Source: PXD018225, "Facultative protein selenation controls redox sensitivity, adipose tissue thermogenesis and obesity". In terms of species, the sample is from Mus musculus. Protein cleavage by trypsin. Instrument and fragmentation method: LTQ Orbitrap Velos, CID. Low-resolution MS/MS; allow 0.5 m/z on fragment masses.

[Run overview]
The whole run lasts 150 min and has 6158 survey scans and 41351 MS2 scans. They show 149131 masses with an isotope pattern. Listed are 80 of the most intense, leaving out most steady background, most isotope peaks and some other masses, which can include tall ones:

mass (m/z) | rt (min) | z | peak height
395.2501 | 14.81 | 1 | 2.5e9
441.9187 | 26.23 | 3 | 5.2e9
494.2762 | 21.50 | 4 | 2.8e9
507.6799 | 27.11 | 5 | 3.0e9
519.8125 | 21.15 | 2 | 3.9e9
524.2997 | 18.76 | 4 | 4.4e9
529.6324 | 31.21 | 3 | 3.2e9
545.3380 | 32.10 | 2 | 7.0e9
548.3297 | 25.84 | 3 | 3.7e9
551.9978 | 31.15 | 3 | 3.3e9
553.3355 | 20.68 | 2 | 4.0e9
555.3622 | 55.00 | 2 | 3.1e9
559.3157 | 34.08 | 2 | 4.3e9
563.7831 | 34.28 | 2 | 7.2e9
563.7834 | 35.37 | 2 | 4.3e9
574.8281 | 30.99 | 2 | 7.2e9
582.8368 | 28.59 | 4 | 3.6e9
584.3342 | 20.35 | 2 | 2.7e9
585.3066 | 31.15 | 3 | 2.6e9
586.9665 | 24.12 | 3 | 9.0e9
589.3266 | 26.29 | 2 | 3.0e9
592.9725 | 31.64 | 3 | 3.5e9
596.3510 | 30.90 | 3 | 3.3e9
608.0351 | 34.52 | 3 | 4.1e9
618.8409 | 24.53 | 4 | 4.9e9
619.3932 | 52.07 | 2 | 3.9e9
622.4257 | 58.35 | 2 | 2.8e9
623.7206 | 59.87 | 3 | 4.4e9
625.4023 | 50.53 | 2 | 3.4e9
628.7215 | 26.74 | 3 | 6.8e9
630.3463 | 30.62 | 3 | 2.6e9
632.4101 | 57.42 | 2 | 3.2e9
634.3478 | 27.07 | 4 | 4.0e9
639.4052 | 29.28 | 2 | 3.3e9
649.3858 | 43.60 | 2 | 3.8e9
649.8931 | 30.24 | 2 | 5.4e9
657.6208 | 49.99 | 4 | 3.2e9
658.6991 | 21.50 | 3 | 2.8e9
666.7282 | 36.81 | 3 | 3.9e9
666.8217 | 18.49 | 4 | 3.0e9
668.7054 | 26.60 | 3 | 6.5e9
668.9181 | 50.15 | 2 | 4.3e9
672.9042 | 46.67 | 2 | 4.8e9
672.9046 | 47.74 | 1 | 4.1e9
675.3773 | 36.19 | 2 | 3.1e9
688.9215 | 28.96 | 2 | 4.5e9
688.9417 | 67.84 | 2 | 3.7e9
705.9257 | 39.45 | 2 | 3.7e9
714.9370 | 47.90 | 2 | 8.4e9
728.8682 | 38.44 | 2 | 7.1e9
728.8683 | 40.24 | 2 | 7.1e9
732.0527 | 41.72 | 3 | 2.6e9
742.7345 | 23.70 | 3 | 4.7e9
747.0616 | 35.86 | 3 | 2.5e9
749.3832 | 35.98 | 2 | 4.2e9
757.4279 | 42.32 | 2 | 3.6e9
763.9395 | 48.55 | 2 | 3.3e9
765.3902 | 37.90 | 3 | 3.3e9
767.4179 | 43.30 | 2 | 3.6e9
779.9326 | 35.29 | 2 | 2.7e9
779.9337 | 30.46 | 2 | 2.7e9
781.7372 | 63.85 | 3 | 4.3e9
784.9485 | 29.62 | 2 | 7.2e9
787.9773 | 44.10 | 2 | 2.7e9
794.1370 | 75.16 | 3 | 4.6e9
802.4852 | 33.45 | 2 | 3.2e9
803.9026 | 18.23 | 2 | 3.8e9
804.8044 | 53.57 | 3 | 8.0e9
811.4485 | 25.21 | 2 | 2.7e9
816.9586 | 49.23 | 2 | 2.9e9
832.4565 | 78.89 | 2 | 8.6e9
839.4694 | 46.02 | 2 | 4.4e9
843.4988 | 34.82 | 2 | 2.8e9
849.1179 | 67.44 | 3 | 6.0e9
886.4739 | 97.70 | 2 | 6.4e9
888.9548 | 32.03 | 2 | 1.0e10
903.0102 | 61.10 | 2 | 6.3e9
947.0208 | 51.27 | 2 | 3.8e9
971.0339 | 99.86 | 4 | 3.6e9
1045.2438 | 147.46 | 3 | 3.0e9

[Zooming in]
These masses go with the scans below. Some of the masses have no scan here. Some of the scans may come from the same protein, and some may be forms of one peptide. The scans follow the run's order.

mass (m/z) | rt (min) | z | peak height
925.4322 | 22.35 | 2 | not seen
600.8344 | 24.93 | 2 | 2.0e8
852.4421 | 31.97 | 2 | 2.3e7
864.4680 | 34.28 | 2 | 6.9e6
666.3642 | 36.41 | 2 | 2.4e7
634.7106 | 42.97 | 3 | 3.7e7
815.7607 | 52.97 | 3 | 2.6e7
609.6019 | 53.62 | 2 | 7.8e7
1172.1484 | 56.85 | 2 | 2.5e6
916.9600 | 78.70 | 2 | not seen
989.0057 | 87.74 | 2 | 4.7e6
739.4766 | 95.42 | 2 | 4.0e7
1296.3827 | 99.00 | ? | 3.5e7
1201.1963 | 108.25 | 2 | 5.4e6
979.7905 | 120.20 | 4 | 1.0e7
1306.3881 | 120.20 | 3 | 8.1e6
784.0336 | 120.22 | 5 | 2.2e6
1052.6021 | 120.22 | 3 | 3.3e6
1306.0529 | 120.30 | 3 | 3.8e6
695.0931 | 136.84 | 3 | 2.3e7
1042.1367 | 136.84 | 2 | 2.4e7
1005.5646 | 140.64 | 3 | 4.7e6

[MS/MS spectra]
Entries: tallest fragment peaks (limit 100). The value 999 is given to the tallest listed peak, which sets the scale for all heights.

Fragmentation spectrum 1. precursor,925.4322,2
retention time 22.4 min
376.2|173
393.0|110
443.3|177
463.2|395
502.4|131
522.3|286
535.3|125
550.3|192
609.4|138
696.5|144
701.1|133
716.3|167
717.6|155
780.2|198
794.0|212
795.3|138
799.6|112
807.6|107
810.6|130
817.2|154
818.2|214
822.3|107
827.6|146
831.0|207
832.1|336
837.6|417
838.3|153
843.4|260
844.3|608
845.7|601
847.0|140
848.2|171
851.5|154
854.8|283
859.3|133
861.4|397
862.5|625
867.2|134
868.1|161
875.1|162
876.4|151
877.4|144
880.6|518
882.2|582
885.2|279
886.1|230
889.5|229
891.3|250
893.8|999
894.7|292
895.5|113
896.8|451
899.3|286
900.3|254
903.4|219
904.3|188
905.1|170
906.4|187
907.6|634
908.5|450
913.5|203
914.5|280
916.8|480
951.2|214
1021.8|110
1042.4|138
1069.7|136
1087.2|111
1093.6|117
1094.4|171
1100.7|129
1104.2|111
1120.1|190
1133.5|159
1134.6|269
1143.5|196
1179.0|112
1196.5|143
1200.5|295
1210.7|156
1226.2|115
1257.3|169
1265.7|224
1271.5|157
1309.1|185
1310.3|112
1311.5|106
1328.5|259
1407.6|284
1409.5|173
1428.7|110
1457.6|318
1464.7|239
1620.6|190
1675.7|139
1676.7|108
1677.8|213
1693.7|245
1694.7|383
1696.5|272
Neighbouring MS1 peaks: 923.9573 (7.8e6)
Suggested sequence: (+229.16)-YEQGTGC(+125.05)WQGPNR
Posterior probability: 90%
Could also be: n/a
Source protein: Glucosidase 2 subunit beta (Prkcsh, O08795)
Fragment matches: 916.8 parent-H2O++, 1457.6 y12, 1200.5 y10, 522.3 b2, 1407.6 b9, 1328.5 y11, 1464.7 b10, 1143.5 y9, 443.3 y4, 1675.7 b12, 1042.4 y8, 1093.6 b7, 393.0 b1, 1676.7 b12 M+1

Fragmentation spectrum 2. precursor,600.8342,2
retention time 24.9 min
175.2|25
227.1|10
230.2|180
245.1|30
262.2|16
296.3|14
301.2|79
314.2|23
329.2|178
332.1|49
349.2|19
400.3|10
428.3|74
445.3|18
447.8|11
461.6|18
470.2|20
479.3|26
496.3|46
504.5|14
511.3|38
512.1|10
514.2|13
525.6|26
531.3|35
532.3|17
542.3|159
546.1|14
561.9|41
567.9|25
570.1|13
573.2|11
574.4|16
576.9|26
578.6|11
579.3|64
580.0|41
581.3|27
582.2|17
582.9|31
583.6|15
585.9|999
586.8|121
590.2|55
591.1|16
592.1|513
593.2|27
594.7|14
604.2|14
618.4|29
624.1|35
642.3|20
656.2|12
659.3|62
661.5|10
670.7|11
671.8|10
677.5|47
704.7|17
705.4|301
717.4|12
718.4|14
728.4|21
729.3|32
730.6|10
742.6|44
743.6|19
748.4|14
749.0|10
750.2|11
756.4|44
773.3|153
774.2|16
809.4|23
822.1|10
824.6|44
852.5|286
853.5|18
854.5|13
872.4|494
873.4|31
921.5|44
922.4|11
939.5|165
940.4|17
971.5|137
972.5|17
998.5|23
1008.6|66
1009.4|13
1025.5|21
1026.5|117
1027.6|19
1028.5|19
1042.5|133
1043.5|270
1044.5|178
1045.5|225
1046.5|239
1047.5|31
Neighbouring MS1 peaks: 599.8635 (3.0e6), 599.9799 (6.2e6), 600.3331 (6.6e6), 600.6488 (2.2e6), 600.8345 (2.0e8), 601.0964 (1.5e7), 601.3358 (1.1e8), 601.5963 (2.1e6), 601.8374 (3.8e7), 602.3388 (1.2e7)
Suggested sequence: (+229.16)-VVNYFSSR
Posterior probability: 99%
Could also be: n/a
Source protein: Adhesion G protein-coupled receptor E1 (Adgre1, Q61549)
Fragment matches: 592.1 parent-H2O++, 872.4 y7, 705.4 b4, 852.5 b5, 329.2 b1, 939.5 b6, 542.3 b3, 773.3 y6, 1026.5 b7, 301.2 a1, 428.3 b2, 1008.6 b7-H2O, 659.3 y5, 332.1 y3-NH3, 677.5 a4, 496.3 y4, 921.5 b6-H2O, 756.4 y6-NH3, 873.4 y7 M+1, 245.1 y2-NH3, 479.3 y4-NH3, 175.2 y1, 998.5 a7, 1027.6 b7 M+1, 853.5 b5 M+1, 940.4 b6 M+1, 774.2 y6 M+1

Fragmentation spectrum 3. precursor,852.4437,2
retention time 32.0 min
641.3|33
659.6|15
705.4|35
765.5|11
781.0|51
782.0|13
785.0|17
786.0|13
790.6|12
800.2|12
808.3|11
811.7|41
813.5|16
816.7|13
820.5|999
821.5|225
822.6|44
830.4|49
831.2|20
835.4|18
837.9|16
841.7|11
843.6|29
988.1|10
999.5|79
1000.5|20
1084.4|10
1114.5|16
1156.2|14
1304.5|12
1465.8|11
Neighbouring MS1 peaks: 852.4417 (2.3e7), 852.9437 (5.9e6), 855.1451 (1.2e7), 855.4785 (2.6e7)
Suggested sequence: (+229.16)-M(+15.99)NVDQAFHELVR
Posterior probability: 90%
Could also be: n/a
Source protein: Ras-related protein R-Ras2 (Rras2, P62071)
Fragment matches: 999.5 y8, 705.4 b4, 843.6 parent-H2O++, 1000.5 y8 M+1

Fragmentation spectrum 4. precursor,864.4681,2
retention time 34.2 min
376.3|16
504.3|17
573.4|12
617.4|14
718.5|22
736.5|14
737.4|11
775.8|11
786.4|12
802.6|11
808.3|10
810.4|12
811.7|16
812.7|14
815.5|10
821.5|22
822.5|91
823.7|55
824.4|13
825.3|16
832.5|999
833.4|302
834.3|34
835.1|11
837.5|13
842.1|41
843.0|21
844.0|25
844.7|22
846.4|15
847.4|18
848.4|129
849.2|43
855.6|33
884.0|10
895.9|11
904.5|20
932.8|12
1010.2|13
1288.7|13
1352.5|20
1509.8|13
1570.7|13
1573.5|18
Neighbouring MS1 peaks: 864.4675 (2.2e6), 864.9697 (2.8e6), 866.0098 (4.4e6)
Suggested sequence: (+229.16)-TMM(+15.99)NTWTLQK(+229.16)
Posterior probability: 50%
Could also be: (+229.16)-TM(+15.99)MNTWTLQK(+229.16) - 40%
Source protein: Endoplasmic reticulum aminopeptidase 1 (Erap1, Q9EQH2)
Fragment matches (top candidate): 855.6 parent-H2O++, 718.5 y4, 504.3 y2, 376.3 y1, 617.4 y3, 824.4 b5

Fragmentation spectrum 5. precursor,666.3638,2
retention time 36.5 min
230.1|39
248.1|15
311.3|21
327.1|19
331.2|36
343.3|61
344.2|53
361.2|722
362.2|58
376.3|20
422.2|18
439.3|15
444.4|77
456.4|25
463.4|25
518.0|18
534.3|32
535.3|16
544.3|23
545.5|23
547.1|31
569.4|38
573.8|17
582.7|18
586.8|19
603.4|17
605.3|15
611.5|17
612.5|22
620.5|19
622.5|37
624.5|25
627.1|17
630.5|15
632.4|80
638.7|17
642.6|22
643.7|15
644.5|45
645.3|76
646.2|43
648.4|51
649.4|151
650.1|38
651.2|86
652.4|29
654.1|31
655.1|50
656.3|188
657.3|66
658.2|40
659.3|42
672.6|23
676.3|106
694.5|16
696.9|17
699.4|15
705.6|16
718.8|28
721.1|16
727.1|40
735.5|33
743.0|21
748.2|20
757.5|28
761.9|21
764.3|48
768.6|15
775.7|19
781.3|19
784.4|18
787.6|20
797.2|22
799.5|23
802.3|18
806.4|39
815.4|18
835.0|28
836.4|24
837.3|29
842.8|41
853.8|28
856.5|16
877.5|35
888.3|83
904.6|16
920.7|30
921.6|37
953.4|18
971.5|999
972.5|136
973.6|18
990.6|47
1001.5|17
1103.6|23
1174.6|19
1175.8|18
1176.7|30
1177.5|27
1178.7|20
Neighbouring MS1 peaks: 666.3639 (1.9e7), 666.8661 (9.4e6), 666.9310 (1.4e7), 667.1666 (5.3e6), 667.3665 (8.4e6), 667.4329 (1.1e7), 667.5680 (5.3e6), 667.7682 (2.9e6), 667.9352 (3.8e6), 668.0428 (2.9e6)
Suggested sequence: (+229.16)-TLPDTVDWR
Posterior probability: 98%
Could also be: n/a
Source protein: Cathepsin S (Ctss, O70370)
Fragment matches: 971.5 b7, 361.2 y2, 656.3 b4, 972.5 b7 M+1, 676.3 y5, 888.3 y7, 343.3 y2-H2O, 362.2 y2 M+1, 659.3 y5-NH3, 331.2 b1, 757.5 b5

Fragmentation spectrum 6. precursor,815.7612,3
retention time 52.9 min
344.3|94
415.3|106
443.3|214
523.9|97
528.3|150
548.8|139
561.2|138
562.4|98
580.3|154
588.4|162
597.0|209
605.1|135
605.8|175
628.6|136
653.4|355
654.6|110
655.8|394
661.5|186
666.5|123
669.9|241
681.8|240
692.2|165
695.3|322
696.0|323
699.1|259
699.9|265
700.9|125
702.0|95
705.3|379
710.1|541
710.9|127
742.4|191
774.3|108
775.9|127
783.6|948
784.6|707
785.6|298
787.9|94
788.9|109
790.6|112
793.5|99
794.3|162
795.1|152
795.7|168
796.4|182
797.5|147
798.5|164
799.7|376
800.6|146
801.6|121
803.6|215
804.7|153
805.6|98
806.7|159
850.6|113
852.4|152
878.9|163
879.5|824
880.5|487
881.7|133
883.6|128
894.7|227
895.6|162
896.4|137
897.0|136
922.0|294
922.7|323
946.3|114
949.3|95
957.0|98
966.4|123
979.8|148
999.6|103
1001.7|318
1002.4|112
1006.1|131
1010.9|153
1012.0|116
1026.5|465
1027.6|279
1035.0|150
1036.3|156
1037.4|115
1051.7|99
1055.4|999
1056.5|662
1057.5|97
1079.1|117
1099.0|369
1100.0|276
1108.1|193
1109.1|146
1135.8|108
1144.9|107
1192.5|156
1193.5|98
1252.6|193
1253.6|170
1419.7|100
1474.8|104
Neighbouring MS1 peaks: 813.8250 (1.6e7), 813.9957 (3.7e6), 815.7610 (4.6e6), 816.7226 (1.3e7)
Suggested sequence: (+229.16)-NVPLPEFPEHPFQEEHLR picked at isotope +1
Posterior probability: 99%
Could also be: n/a
Source protein: Insulin-degrading enzyme (Ide, Q8CGB9)
Fragment matches: 1055.4 y8, 783.6 y12++, 879.5 b6, 1056.5 y8 M+1, 710.1 y11++, 880.5 b6 M+1, 1026.5 b7, 653.4 b4, 695.3 b10++, 1001.7 y16++, 1027.6 b7 M+1, 443.3 b2, 597.0 y9++, 1252.6 b9, 661.5 y10++, 1253.6 b9 M+1, 794.3 y6-NH3, 1192.5 y9, 1079.1 b16++, 1135.8 b17++, 415.3 a2, 1193.5 y9 M+1, 344.3 b1

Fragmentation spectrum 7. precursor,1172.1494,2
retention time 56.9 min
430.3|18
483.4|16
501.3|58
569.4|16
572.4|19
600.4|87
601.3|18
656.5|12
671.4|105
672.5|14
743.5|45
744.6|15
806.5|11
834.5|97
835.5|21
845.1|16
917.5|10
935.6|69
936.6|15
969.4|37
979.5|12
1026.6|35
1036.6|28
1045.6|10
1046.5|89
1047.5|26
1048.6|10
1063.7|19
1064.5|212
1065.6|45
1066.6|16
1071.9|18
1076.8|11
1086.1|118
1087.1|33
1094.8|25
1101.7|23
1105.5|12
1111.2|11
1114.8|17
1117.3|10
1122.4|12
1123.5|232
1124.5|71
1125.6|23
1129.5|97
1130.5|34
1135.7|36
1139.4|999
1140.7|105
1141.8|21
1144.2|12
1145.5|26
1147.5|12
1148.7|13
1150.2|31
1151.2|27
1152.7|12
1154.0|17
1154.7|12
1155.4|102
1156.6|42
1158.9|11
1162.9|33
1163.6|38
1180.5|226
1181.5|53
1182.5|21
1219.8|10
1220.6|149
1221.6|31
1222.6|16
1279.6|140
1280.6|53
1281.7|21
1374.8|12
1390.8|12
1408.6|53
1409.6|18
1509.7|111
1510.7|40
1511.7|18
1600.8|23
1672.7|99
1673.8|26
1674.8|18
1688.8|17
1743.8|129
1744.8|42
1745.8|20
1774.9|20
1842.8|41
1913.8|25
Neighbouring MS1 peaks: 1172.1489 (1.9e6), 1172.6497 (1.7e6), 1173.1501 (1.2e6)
Suggested sequence: (+229.16)-VTAVAYTEVGPGPESSPVVVR
Posterior probability: 99%
Could also be: n/a
Source protein: Receptor-type tyrosine-protein phosphatase S (Ptprs, B0V2N1)
Fragment matches: 1123.5 y11, 1180.5 y12, 1064.5 b8, 1220.6 b10, 1279.6 y13, 1743.8 y17, 1509.7 y15, 671.4 b5, 1672.7 y16, 834.5 b6, 1046.5 b8-H2O, 600.4 b4, 1124.5 y11 M+1, 935.6 b7, 501.3 b3, 1280.6 y13 M+1, 1181.5 y12 M+1, 1408.6 y14, 743.5 y7, 1065.6 b8 M+1, 1744.8 y17 M+1, 1842.8 y18, 1510.7 y15 M+1, 969.4 y9, 1135.7 a9, 1026.6 y10, 1221.6 b10 M+1, 1036.6 a8, 1145.5 b9-H2O, 1047.5 b8-H2O M+1, 1673.8 y16 M+1, 1913.8 y19, 1600.8 b14, 835.5 b6 M+1, 1409.6 y14 M+1, 601.3 b4 M+1, 744.6 y7 M+1, 936.6 b7 M+1, 672.5 b5 M+1

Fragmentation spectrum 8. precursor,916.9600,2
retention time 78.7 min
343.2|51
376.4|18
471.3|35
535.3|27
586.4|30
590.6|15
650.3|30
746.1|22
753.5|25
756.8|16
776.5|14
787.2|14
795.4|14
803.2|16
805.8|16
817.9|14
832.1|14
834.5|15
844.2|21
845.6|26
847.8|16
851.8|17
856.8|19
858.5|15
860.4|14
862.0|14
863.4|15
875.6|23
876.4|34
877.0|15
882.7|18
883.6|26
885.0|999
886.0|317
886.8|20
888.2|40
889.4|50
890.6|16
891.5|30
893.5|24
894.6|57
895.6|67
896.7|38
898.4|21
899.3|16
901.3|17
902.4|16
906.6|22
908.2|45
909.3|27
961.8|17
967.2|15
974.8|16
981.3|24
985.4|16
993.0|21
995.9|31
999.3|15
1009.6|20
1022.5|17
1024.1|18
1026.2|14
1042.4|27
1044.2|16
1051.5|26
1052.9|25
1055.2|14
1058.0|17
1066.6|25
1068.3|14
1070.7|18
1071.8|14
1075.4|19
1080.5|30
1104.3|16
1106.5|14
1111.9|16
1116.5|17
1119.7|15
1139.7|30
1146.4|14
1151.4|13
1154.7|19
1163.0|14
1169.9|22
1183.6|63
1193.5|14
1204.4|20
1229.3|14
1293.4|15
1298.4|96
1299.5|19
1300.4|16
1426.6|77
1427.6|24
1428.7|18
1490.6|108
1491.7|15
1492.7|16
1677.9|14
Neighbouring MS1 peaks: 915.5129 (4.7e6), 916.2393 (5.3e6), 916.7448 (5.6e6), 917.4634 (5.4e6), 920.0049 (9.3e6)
Suggested sequence: (+229.16)-LPSLLSC(+125.05)DDVNM(+15.99)R
Posterior probability: 90%
Could also be: n/a
Source protein: Interferon-related developmental regulator 1 (Ifrd1, P19182)
Fragment matches: 1490.6 y12, 1298.4 b9, 1183.6 b8, 343.2 b1, 1080.5 y8, 650.3 y5, 535.3 y4, 1051.5 b7-NH3, 753.5 b5, 1299.5 b9 M+1, 1491.7 y12 M+1

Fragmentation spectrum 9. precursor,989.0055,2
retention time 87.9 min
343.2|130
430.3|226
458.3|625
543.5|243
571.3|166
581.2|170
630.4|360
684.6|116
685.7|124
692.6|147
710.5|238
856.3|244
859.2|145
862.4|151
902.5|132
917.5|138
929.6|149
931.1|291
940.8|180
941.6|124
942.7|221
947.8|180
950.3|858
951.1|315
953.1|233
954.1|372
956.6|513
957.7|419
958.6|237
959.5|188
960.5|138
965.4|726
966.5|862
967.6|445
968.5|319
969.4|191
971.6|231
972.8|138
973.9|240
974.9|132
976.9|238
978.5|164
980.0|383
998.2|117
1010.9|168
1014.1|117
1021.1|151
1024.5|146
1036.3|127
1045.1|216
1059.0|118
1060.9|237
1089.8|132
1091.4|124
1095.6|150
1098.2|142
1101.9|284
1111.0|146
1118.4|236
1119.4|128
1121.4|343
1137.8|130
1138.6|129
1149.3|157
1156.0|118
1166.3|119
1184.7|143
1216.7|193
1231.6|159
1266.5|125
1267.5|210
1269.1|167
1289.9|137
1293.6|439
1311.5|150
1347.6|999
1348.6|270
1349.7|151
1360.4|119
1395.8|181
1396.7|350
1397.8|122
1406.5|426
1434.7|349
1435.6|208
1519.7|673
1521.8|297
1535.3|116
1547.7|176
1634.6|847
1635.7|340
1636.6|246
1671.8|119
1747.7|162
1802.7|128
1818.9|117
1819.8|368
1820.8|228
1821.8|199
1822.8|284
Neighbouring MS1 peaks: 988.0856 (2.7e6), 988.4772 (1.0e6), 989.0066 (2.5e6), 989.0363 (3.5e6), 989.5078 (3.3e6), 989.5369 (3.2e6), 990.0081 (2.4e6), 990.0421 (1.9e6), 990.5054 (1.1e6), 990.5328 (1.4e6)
Suggested sequence: (+229.16)-LDILD(-18.01)TAGQEEFGAMR
Posterior probability: 60%
Could also be: (+229.16)-LDILDT(-18.01)AGQEEFGAMR - 30%
Source protein: Ras-related protein R-Ras2 (Rras2, P62071) (or a close relative)
Fragment matches (top candidate): 1634.6 y15, 1519.7 y14, 458.3 b2, 1293.6 y12, 1406.5 y13, 980.0 parent-H2O++, 1396.7 b11, 1635.7 y15 M+1, 543.5 a3, 710.5 y6, 430.3 a2, 581.2 y5, 571.3 b3, 1095.6 y10, 1024.5 y9, 343.2 b1, 1397.8 b11 M+1, 1671.8 b14, 684.6 b4

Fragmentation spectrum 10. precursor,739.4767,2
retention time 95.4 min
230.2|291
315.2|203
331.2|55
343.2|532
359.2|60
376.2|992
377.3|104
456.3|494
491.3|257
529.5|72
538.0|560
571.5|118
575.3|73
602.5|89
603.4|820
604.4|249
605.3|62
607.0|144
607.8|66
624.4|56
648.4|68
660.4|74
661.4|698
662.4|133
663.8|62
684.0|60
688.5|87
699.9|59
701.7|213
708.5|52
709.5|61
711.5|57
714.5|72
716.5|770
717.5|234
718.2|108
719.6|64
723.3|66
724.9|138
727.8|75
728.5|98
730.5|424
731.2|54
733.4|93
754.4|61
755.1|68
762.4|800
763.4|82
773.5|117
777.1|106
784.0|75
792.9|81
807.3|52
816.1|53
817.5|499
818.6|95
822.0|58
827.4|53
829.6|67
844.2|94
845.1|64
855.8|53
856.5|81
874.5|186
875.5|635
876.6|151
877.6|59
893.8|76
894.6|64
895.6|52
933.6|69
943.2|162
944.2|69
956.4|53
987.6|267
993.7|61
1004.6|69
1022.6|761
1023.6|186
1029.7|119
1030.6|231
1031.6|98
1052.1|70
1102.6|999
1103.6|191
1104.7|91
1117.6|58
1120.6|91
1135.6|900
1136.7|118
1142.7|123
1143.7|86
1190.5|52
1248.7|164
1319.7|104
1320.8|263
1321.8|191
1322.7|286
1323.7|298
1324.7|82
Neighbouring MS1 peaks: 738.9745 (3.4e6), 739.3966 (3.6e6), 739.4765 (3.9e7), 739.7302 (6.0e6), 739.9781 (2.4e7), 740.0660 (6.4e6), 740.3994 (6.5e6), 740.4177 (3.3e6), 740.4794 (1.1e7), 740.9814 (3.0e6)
Suggested sequence: (+229.16)-ILFLTGIDK(+229.16)
Posterior probability: 99%
Could also be: n/a
Source protein: Adhesion G protein-coupled receptor E1 (Adgre1, Q61549)
Fragment matches: 1102.6 b8, 376.2 y1, 1135.6 y8, 603.4 b3, 762.4 y5, 716.5 b4, 1022.6 y7, 661.4 y4, 875.5 y6, 343.2 b1, 817.5 b5, 456.3 b2, 730.5 parent-H2O++, 987.6 b7, 491.3 y2, 604.4 y3, 717.5 b4 M+1, 315.2 a1, 1103.6 b8 M+1, 874.5 b6, 1023.6 y7 M+1, 876.6 y6 M+1, 662.4 y4 M+1, 1136.7 y8 M+1, 377.3 y1 M+1, 818.6 b5 M+1, 688.5 a4, 763.4 y5 M+1, 856.5 b6-H2O, 575.3 a3, 1004.6 y7-H2O, 605.3 y3 M+1, 359.2 y1-NH3, 1117.6 y8-H2O, 331.2 y4++

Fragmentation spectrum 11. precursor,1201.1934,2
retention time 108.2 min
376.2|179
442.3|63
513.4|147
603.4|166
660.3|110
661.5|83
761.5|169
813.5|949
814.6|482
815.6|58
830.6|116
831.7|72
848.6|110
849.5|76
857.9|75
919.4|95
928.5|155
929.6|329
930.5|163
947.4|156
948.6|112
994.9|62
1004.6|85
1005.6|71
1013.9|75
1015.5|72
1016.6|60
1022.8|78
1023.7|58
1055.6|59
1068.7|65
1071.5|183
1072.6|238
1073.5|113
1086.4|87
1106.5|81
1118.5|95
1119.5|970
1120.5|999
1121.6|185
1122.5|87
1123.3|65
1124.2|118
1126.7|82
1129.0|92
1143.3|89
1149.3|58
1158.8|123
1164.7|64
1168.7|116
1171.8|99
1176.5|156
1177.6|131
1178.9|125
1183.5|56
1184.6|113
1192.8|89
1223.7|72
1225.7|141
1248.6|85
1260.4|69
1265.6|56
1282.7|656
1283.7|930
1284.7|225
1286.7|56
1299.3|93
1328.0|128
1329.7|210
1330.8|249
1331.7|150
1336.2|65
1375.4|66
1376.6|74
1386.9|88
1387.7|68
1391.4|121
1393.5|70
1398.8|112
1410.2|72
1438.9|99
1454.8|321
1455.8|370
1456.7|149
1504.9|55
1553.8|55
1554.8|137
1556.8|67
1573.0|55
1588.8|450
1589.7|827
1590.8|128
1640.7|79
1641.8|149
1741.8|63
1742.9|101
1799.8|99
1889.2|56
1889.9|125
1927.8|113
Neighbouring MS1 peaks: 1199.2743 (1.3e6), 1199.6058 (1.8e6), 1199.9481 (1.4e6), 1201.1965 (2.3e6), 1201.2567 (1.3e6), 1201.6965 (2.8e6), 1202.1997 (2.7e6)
Suggested sequence: (+229.16)-VLAFTSVGDGPLSDPIQVK(+229.16)
Posterior probability: 99%
Could also be: n/a
Source protein: Receptor-type tyrosine-protein phosphatase S (Ptprs, B0V2N1)
Fragment matches: 1119.5 b9, 813.5 y5, 1282.7 y10, 814.6 y5 M+1, 1588.8 b14, 1455.8 b13-H2O, 929.6 b7-H2O, 1454.8 y12, 376.2 y1, 761.5 b5, 603.4 y3, 930.5 b7-H2O M+1, 1176.5 b10, 947.4 b7, 928.5 y6, 1456.7 b13-H2O M+1, 513.4 b3, 1225.7 y9, 1177.6 b10 M+1, 830.6 b6-H2O, 948.6 b7 M+1, 660.3 b4, 848.6 b6, 1386.9 b12, 1004.6 b8, 1640.7 y14, 849.5 b6 M+1, 1015.5 y7, 831.7 b6-H2O M+1, 1387.7 b12 M+1, 442.3 b2, 1741.8 y15, 1265.6 y10-NH3, 1553.8 y13

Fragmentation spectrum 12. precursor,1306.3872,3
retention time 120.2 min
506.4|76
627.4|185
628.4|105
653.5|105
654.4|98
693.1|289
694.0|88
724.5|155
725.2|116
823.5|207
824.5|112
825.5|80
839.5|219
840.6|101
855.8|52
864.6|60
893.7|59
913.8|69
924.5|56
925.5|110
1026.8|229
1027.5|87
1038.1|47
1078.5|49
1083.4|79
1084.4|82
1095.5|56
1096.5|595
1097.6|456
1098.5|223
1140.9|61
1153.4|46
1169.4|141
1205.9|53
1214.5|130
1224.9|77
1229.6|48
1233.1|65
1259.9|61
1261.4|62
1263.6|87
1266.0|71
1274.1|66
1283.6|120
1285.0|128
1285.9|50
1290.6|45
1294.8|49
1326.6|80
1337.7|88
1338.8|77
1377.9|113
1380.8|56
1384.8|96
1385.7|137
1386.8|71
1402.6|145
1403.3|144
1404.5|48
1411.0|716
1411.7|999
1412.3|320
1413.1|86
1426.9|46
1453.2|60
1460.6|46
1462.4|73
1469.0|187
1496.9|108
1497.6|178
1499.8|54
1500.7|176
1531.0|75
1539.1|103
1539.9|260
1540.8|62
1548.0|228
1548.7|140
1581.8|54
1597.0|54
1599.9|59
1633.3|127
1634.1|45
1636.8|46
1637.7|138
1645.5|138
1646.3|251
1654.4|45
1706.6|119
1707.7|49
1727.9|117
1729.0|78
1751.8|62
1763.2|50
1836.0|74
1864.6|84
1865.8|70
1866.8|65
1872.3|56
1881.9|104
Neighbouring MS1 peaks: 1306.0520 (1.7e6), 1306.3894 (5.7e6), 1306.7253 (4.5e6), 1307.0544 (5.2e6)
Suggested sequence: (+229.16)-YLFAVTGN(+0.98)GLANQGNNPEVQVDTSK(+229.16)PDILILR picked at isotope +1
Posterior probability: 90%
Could also be: n/a
Source protein: Glypican-4 (Gpc4, P51655)
Fragment matches: 1411.0 y24++, 1096.5 b8, 1097.6 b8 M+1, 693.1 y10++, 1026.8 y16++, 839.5 y7, 823.5 b5, 627.4 y5, 724.5 b4 or y6-H2O, 1169.4 y19++, 1645.5 b27++, 824.5 b5 M+1, 1496.9 y26++, 653.5 b3, 840.6 y7 M+1, 1384.8 y10, 1337.7 b11, 1338.8 b11 M+1, 506.4 b2, 1233.1 y20++, 1095.5 b19++, 924.5 b6, 1499.8 y11, 1597.0 y28++, 1078.5 b8-H2O, 1636.8 b14

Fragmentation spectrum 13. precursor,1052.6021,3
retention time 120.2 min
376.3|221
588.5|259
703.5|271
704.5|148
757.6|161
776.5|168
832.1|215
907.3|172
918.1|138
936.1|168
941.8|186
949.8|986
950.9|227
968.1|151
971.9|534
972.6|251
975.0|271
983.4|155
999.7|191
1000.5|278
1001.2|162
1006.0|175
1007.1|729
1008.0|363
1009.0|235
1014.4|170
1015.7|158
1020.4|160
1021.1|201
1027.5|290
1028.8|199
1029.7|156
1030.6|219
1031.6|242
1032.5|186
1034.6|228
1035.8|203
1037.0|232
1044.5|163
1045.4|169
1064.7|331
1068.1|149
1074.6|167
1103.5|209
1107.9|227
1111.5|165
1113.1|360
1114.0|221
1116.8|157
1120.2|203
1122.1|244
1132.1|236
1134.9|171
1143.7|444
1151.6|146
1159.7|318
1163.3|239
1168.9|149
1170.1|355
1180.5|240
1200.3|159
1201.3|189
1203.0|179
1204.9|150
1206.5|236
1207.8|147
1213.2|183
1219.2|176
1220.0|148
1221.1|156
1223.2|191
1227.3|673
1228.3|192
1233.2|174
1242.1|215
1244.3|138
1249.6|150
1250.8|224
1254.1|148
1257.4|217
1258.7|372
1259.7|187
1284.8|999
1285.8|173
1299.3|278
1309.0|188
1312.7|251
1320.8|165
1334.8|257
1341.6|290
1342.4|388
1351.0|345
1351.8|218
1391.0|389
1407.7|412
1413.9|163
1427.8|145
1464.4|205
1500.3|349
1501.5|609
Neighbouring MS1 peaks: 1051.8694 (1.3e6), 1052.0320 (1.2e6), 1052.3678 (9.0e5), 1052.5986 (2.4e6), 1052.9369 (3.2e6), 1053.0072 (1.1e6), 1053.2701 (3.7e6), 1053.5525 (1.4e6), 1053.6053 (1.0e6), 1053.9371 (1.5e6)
Suggested sequence: (+229.16)-LISLTSALDDNK(+229.16)D(-18.01)GNINIDDLVK(+229.16)
Posterior probability: 75%
Could also be: (+229.16)-LISLTSALDD(-18.01)NK(+229.16)DGNINIDDLVK(+229.16) - 5%
Source protein: Mitochondrial proton/calcium exchanger protein (Letm1, Q9Z2I0), if the peptide is right
Fragment matches (top candidate): 1284.8 b20++, 949.8 y13++, 1007.1 y14++, 1227.3 b19++, 1143.7 b9, 1407.7 y22++, 1391.0 b22++, 1258.7 b10, 1113.1 b17++, 1170.1 b18++, 1351.0 y21++, 1064.7 y15++, 703.5 y4, 588.5 y3, 1312.7 y10-NH3, 1250.8 y19++, 376.3 y1, 999.7 b15++, 1259.7 b10 M+1, 757.6 b5, 1200.3 y18++, 704.5 y4 M+1

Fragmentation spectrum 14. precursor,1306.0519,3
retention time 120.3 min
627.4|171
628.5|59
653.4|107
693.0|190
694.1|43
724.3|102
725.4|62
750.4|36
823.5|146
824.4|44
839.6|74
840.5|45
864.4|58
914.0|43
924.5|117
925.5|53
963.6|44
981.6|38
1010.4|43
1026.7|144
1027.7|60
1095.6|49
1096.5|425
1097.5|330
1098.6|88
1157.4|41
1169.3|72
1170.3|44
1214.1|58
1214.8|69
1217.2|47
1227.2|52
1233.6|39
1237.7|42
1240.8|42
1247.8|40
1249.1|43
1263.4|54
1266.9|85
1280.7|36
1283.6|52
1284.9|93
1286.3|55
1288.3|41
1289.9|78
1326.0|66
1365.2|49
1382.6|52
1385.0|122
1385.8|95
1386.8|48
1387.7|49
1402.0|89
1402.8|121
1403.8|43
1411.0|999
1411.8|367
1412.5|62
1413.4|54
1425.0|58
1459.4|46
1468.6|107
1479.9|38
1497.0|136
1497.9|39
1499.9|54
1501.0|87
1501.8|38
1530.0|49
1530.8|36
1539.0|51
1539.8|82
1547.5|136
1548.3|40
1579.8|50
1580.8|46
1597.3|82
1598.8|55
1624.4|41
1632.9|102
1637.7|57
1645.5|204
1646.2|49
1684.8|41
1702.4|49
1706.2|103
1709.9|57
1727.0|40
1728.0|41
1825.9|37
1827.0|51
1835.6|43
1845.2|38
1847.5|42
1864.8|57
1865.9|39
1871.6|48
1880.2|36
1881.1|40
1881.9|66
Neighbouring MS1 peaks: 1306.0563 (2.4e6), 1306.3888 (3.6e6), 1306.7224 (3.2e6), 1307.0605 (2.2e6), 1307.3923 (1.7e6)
Suggested sequence: (+229.16)-YLFAVTGN(+0.98)GLANQGNNPEVQVDTSK(+229.16)PDILILR
Posterior probability: 90%
Could also be: n/a
Source protein: Glypican-4 (Gpc4, P51655)
Fragment matches: 1411.0 y24++, 1096.5 b8, 1097.5 b8 M+1, 1645.5 b27++, 693.0 y10++, 627.4 y5, 823.5 b5, 1026.7 y16++, 1497.0 y26++, 1547.5 y27++, 1385.0 y10, 924.5 b6, 653.4 b3, 1468.6 y25++, 1706.2 y30++, 724.3 b4, 1385.8 y10 M+1, 1402.0 y24-H2O++, 1597.3 y28++, 1539.8 b25++, 839.6 y7, 1326.0 y22++, 628.5 y5 M+1, 1864.8 b16, 1499.9 y11, 925.5 b6 M+1, 1827.0 y14 M+1, 1579.8 b13, 1871.6 b31++, 1580.8 b13 M+1, 840.5 y7 M+1, 824.4 b5 M+1, 963.6 b7-H2O, 1728.0 y13 M+1, 1727.0 y13, 1865.9 b16 M+1, 1825.9 y14

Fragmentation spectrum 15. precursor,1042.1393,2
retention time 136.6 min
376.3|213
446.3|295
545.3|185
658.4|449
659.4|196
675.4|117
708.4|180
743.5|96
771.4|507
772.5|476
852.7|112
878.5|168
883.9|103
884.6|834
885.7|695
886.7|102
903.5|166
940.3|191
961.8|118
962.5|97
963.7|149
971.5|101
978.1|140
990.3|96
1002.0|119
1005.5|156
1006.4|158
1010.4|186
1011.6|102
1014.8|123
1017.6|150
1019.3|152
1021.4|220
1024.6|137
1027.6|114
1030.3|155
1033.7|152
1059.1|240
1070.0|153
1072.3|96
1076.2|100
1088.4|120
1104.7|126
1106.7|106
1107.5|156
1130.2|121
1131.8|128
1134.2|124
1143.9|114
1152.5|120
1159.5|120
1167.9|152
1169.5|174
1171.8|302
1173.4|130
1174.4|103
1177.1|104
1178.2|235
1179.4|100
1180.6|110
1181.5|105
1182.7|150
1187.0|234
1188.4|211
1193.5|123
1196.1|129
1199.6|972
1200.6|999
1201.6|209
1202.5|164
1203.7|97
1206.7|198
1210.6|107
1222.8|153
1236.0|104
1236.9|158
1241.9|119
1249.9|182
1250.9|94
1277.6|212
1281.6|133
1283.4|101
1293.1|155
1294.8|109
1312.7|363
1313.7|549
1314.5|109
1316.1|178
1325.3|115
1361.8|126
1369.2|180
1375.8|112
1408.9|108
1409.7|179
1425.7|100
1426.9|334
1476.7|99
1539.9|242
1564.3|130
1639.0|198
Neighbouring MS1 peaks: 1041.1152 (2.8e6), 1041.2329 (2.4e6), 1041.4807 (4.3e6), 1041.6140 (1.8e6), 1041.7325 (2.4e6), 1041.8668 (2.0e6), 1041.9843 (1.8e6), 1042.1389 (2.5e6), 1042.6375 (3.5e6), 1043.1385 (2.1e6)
Suggested sequence: (+229.16)-TDVLILPEAVQWIK(+229.16)
Posterior probability: 99%
Could also be: n/a
Source protein: Endoplasmic reticulum aminopeptidase 1 (Erap1, Q9EQH2)
Fragment matches: 1199.6 y8, 884.6 b6, 771.4 b5, 658.4 b4, 1312.7 y9, 446.3 b2, 376.3 y1, 659.4 b4 M+1, 545.3 b3, 675.4 y3, 1408.9 b11, 1425.7 y10, 743.5 a5

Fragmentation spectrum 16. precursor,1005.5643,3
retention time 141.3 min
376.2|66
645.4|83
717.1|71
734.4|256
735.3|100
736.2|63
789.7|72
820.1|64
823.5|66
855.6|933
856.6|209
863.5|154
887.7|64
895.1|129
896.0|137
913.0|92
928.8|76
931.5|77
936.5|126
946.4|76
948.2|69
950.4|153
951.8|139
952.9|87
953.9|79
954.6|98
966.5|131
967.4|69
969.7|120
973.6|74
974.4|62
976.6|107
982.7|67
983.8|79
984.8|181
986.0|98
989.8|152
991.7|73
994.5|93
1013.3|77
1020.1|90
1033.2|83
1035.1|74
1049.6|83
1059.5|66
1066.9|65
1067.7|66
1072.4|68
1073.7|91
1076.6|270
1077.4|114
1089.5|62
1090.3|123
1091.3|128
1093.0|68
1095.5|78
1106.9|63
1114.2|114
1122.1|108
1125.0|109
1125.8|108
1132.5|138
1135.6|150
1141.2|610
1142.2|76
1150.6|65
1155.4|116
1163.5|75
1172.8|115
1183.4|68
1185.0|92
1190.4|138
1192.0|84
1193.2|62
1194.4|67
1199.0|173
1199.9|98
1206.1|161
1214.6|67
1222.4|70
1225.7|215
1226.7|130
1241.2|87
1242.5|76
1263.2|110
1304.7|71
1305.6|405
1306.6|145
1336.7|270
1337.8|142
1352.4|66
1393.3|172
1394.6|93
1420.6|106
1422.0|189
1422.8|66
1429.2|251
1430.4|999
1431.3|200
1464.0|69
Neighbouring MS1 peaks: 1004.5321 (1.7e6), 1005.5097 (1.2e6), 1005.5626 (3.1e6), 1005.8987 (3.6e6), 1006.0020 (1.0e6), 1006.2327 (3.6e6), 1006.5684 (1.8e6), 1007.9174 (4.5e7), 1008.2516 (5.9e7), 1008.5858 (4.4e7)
Suggested sequence: (+229.16)-LFEDELTLDNLTRPQLVALC(+125.05)K(+229.16)
Posterior probability: 99%
Could also be: n/a
Source protein: Mitochondrial proton/calcium exchanger protein (Letm1, Q9Z2I0)
Fragment matches: 855.6 y12++, 1141.2 y17++, 1305.6 b9, 1076.6 y16++, 1336.7 y20++, 734.4 b4, 1225.7 y8, 1199.0 y18++, 1206.1 b19++, 863.5 b5, 1306.6 b9 M+1, 896.0 b13++, 1226.7 y8 M+1, 969.7 y14++, 1114.2 b17++, 1263.2 y19++, 976.6 b6, 735.3 b4 M+1, 913.0 y13++, 1020.1 y15++, 1049.6 a7, 376.2 y1, 1059.5 b7-H2O, 887.7 y5

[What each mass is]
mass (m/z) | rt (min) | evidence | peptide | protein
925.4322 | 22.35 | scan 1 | (+229.16)-YEQGTGC(+125.05)WQGPNR | Prkcsh
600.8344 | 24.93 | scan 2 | (+229.16)-VVNYFSSR | Adgre1
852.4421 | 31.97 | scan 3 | (+229.16)-M(+15.99)NVDQAFHELVR | Rras2
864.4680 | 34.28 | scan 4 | (+229.16)-TMM(+15.99)NTWTLQK(+229.16) (site uncertain) | Erap1
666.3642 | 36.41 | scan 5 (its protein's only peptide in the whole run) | (+229.16)-TLPDTVDWR | Ctss (rests on one peptide)
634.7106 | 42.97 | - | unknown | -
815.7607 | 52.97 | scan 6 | (+229.16)-NVPLPEFPEHPFQEEHLR picked at isotope +1 | Ide
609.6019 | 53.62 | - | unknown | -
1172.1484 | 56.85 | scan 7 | (+229.16)-VTAVAYTEVGPGPESSPVVVR | Ptprs
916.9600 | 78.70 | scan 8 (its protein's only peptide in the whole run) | (+229.16)-LPSLLSC(+125.05)DDVNM(+15.99)R | Ifrd1 (rests on one peptide)
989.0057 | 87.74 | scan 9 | (+229.16)-LDILD(-18.01)TAGQEEFGAMR (site uncertain) | Rras2 (or a close relative)
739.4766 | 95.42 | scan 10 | (+229.16)-ILFLTGIDK(+229.16) | Adgre1
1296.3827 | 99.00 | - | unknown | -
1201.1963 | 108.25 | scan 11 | (+229.16)-VLAFTSVGDGPLSDPIQVK(+229.16) | Ptprs
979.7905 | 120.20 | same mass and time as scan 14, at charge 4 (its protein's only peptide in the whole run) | (+229.16)-YLFAVTGN(+0.98)GLANQGNNPEVQVDTSK(+229.16)PDILILR | Gpc4 (rests on one peptide)
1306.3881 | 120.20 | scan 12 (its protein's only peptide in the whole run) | (+229.16)-YLFAVTGN(+0.98)GLANQGNNPEVQVDTSK(+229.16)PDILILR picked at isotope +1 | Gpc4 (rests on one peptide)
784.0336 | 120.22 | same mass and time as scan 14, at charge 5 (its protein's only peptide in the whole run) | (+229.16)-YLFAVTGN(+0.98)GLANQGNNPEVQVDTSK(+229.16)PDILILR | Gpc4 (rests on one peptide)
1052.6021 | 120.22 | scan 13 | (+229.16)-LISLTSALDDNK(+229.16)D(-18.01)GNINIDDLVK(+229.16) (uncertain) | Letm1, if the peptide is right
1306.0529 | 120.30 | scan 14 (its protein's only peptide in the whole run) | (+229.16)-YLFAVTGN(+0.98)GLANQGNNPEVQVDTSK(+229.16)PDILILR | Gpc4 (rests on one peptide)
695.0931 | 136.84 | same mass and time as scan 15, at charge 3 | (+229.16)-TDVLILPEAVQWIK(+229.16) | Erap1
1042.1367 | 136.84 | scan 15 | (+229.16)-TDVLILPEAVQWIK(+229.16) | Erap1
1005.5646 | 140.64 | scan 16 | (+229.16)-LFEDELTLDNLTRPQLVALC(+125.05)K(+229.16) | Letm1

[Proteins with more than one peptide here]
- Scans 2 and 10: 2 peptides of Adhesion G protein-coupled receptor E1 (Adgre1, Q61549). These scans cover residues 695-703 and 744-751 of its 931 residues.
- Scans 3 and 9: 2 peptides of Ras-related protein R-Ras2 (Rras2, P62071). These scans cover residues 64-79 and 162-173 of its 204 residues. 1 of the peptides could also come from a close relative.
- Scans 4 and 15: 2 peptides of Endoplasmic reticulum aminopeptidase 1 (Erap1, Q9EQH2). These scans cover residues 508-517 and 575-588 of its 930 residues.
- Scans 7 and 11: 2 peptides of Receptor-type tyrosine-protein phosphatase S (Ptprs, B0V2N1). These scans cover residues 488-506 and 681-701 of its 1907 residues.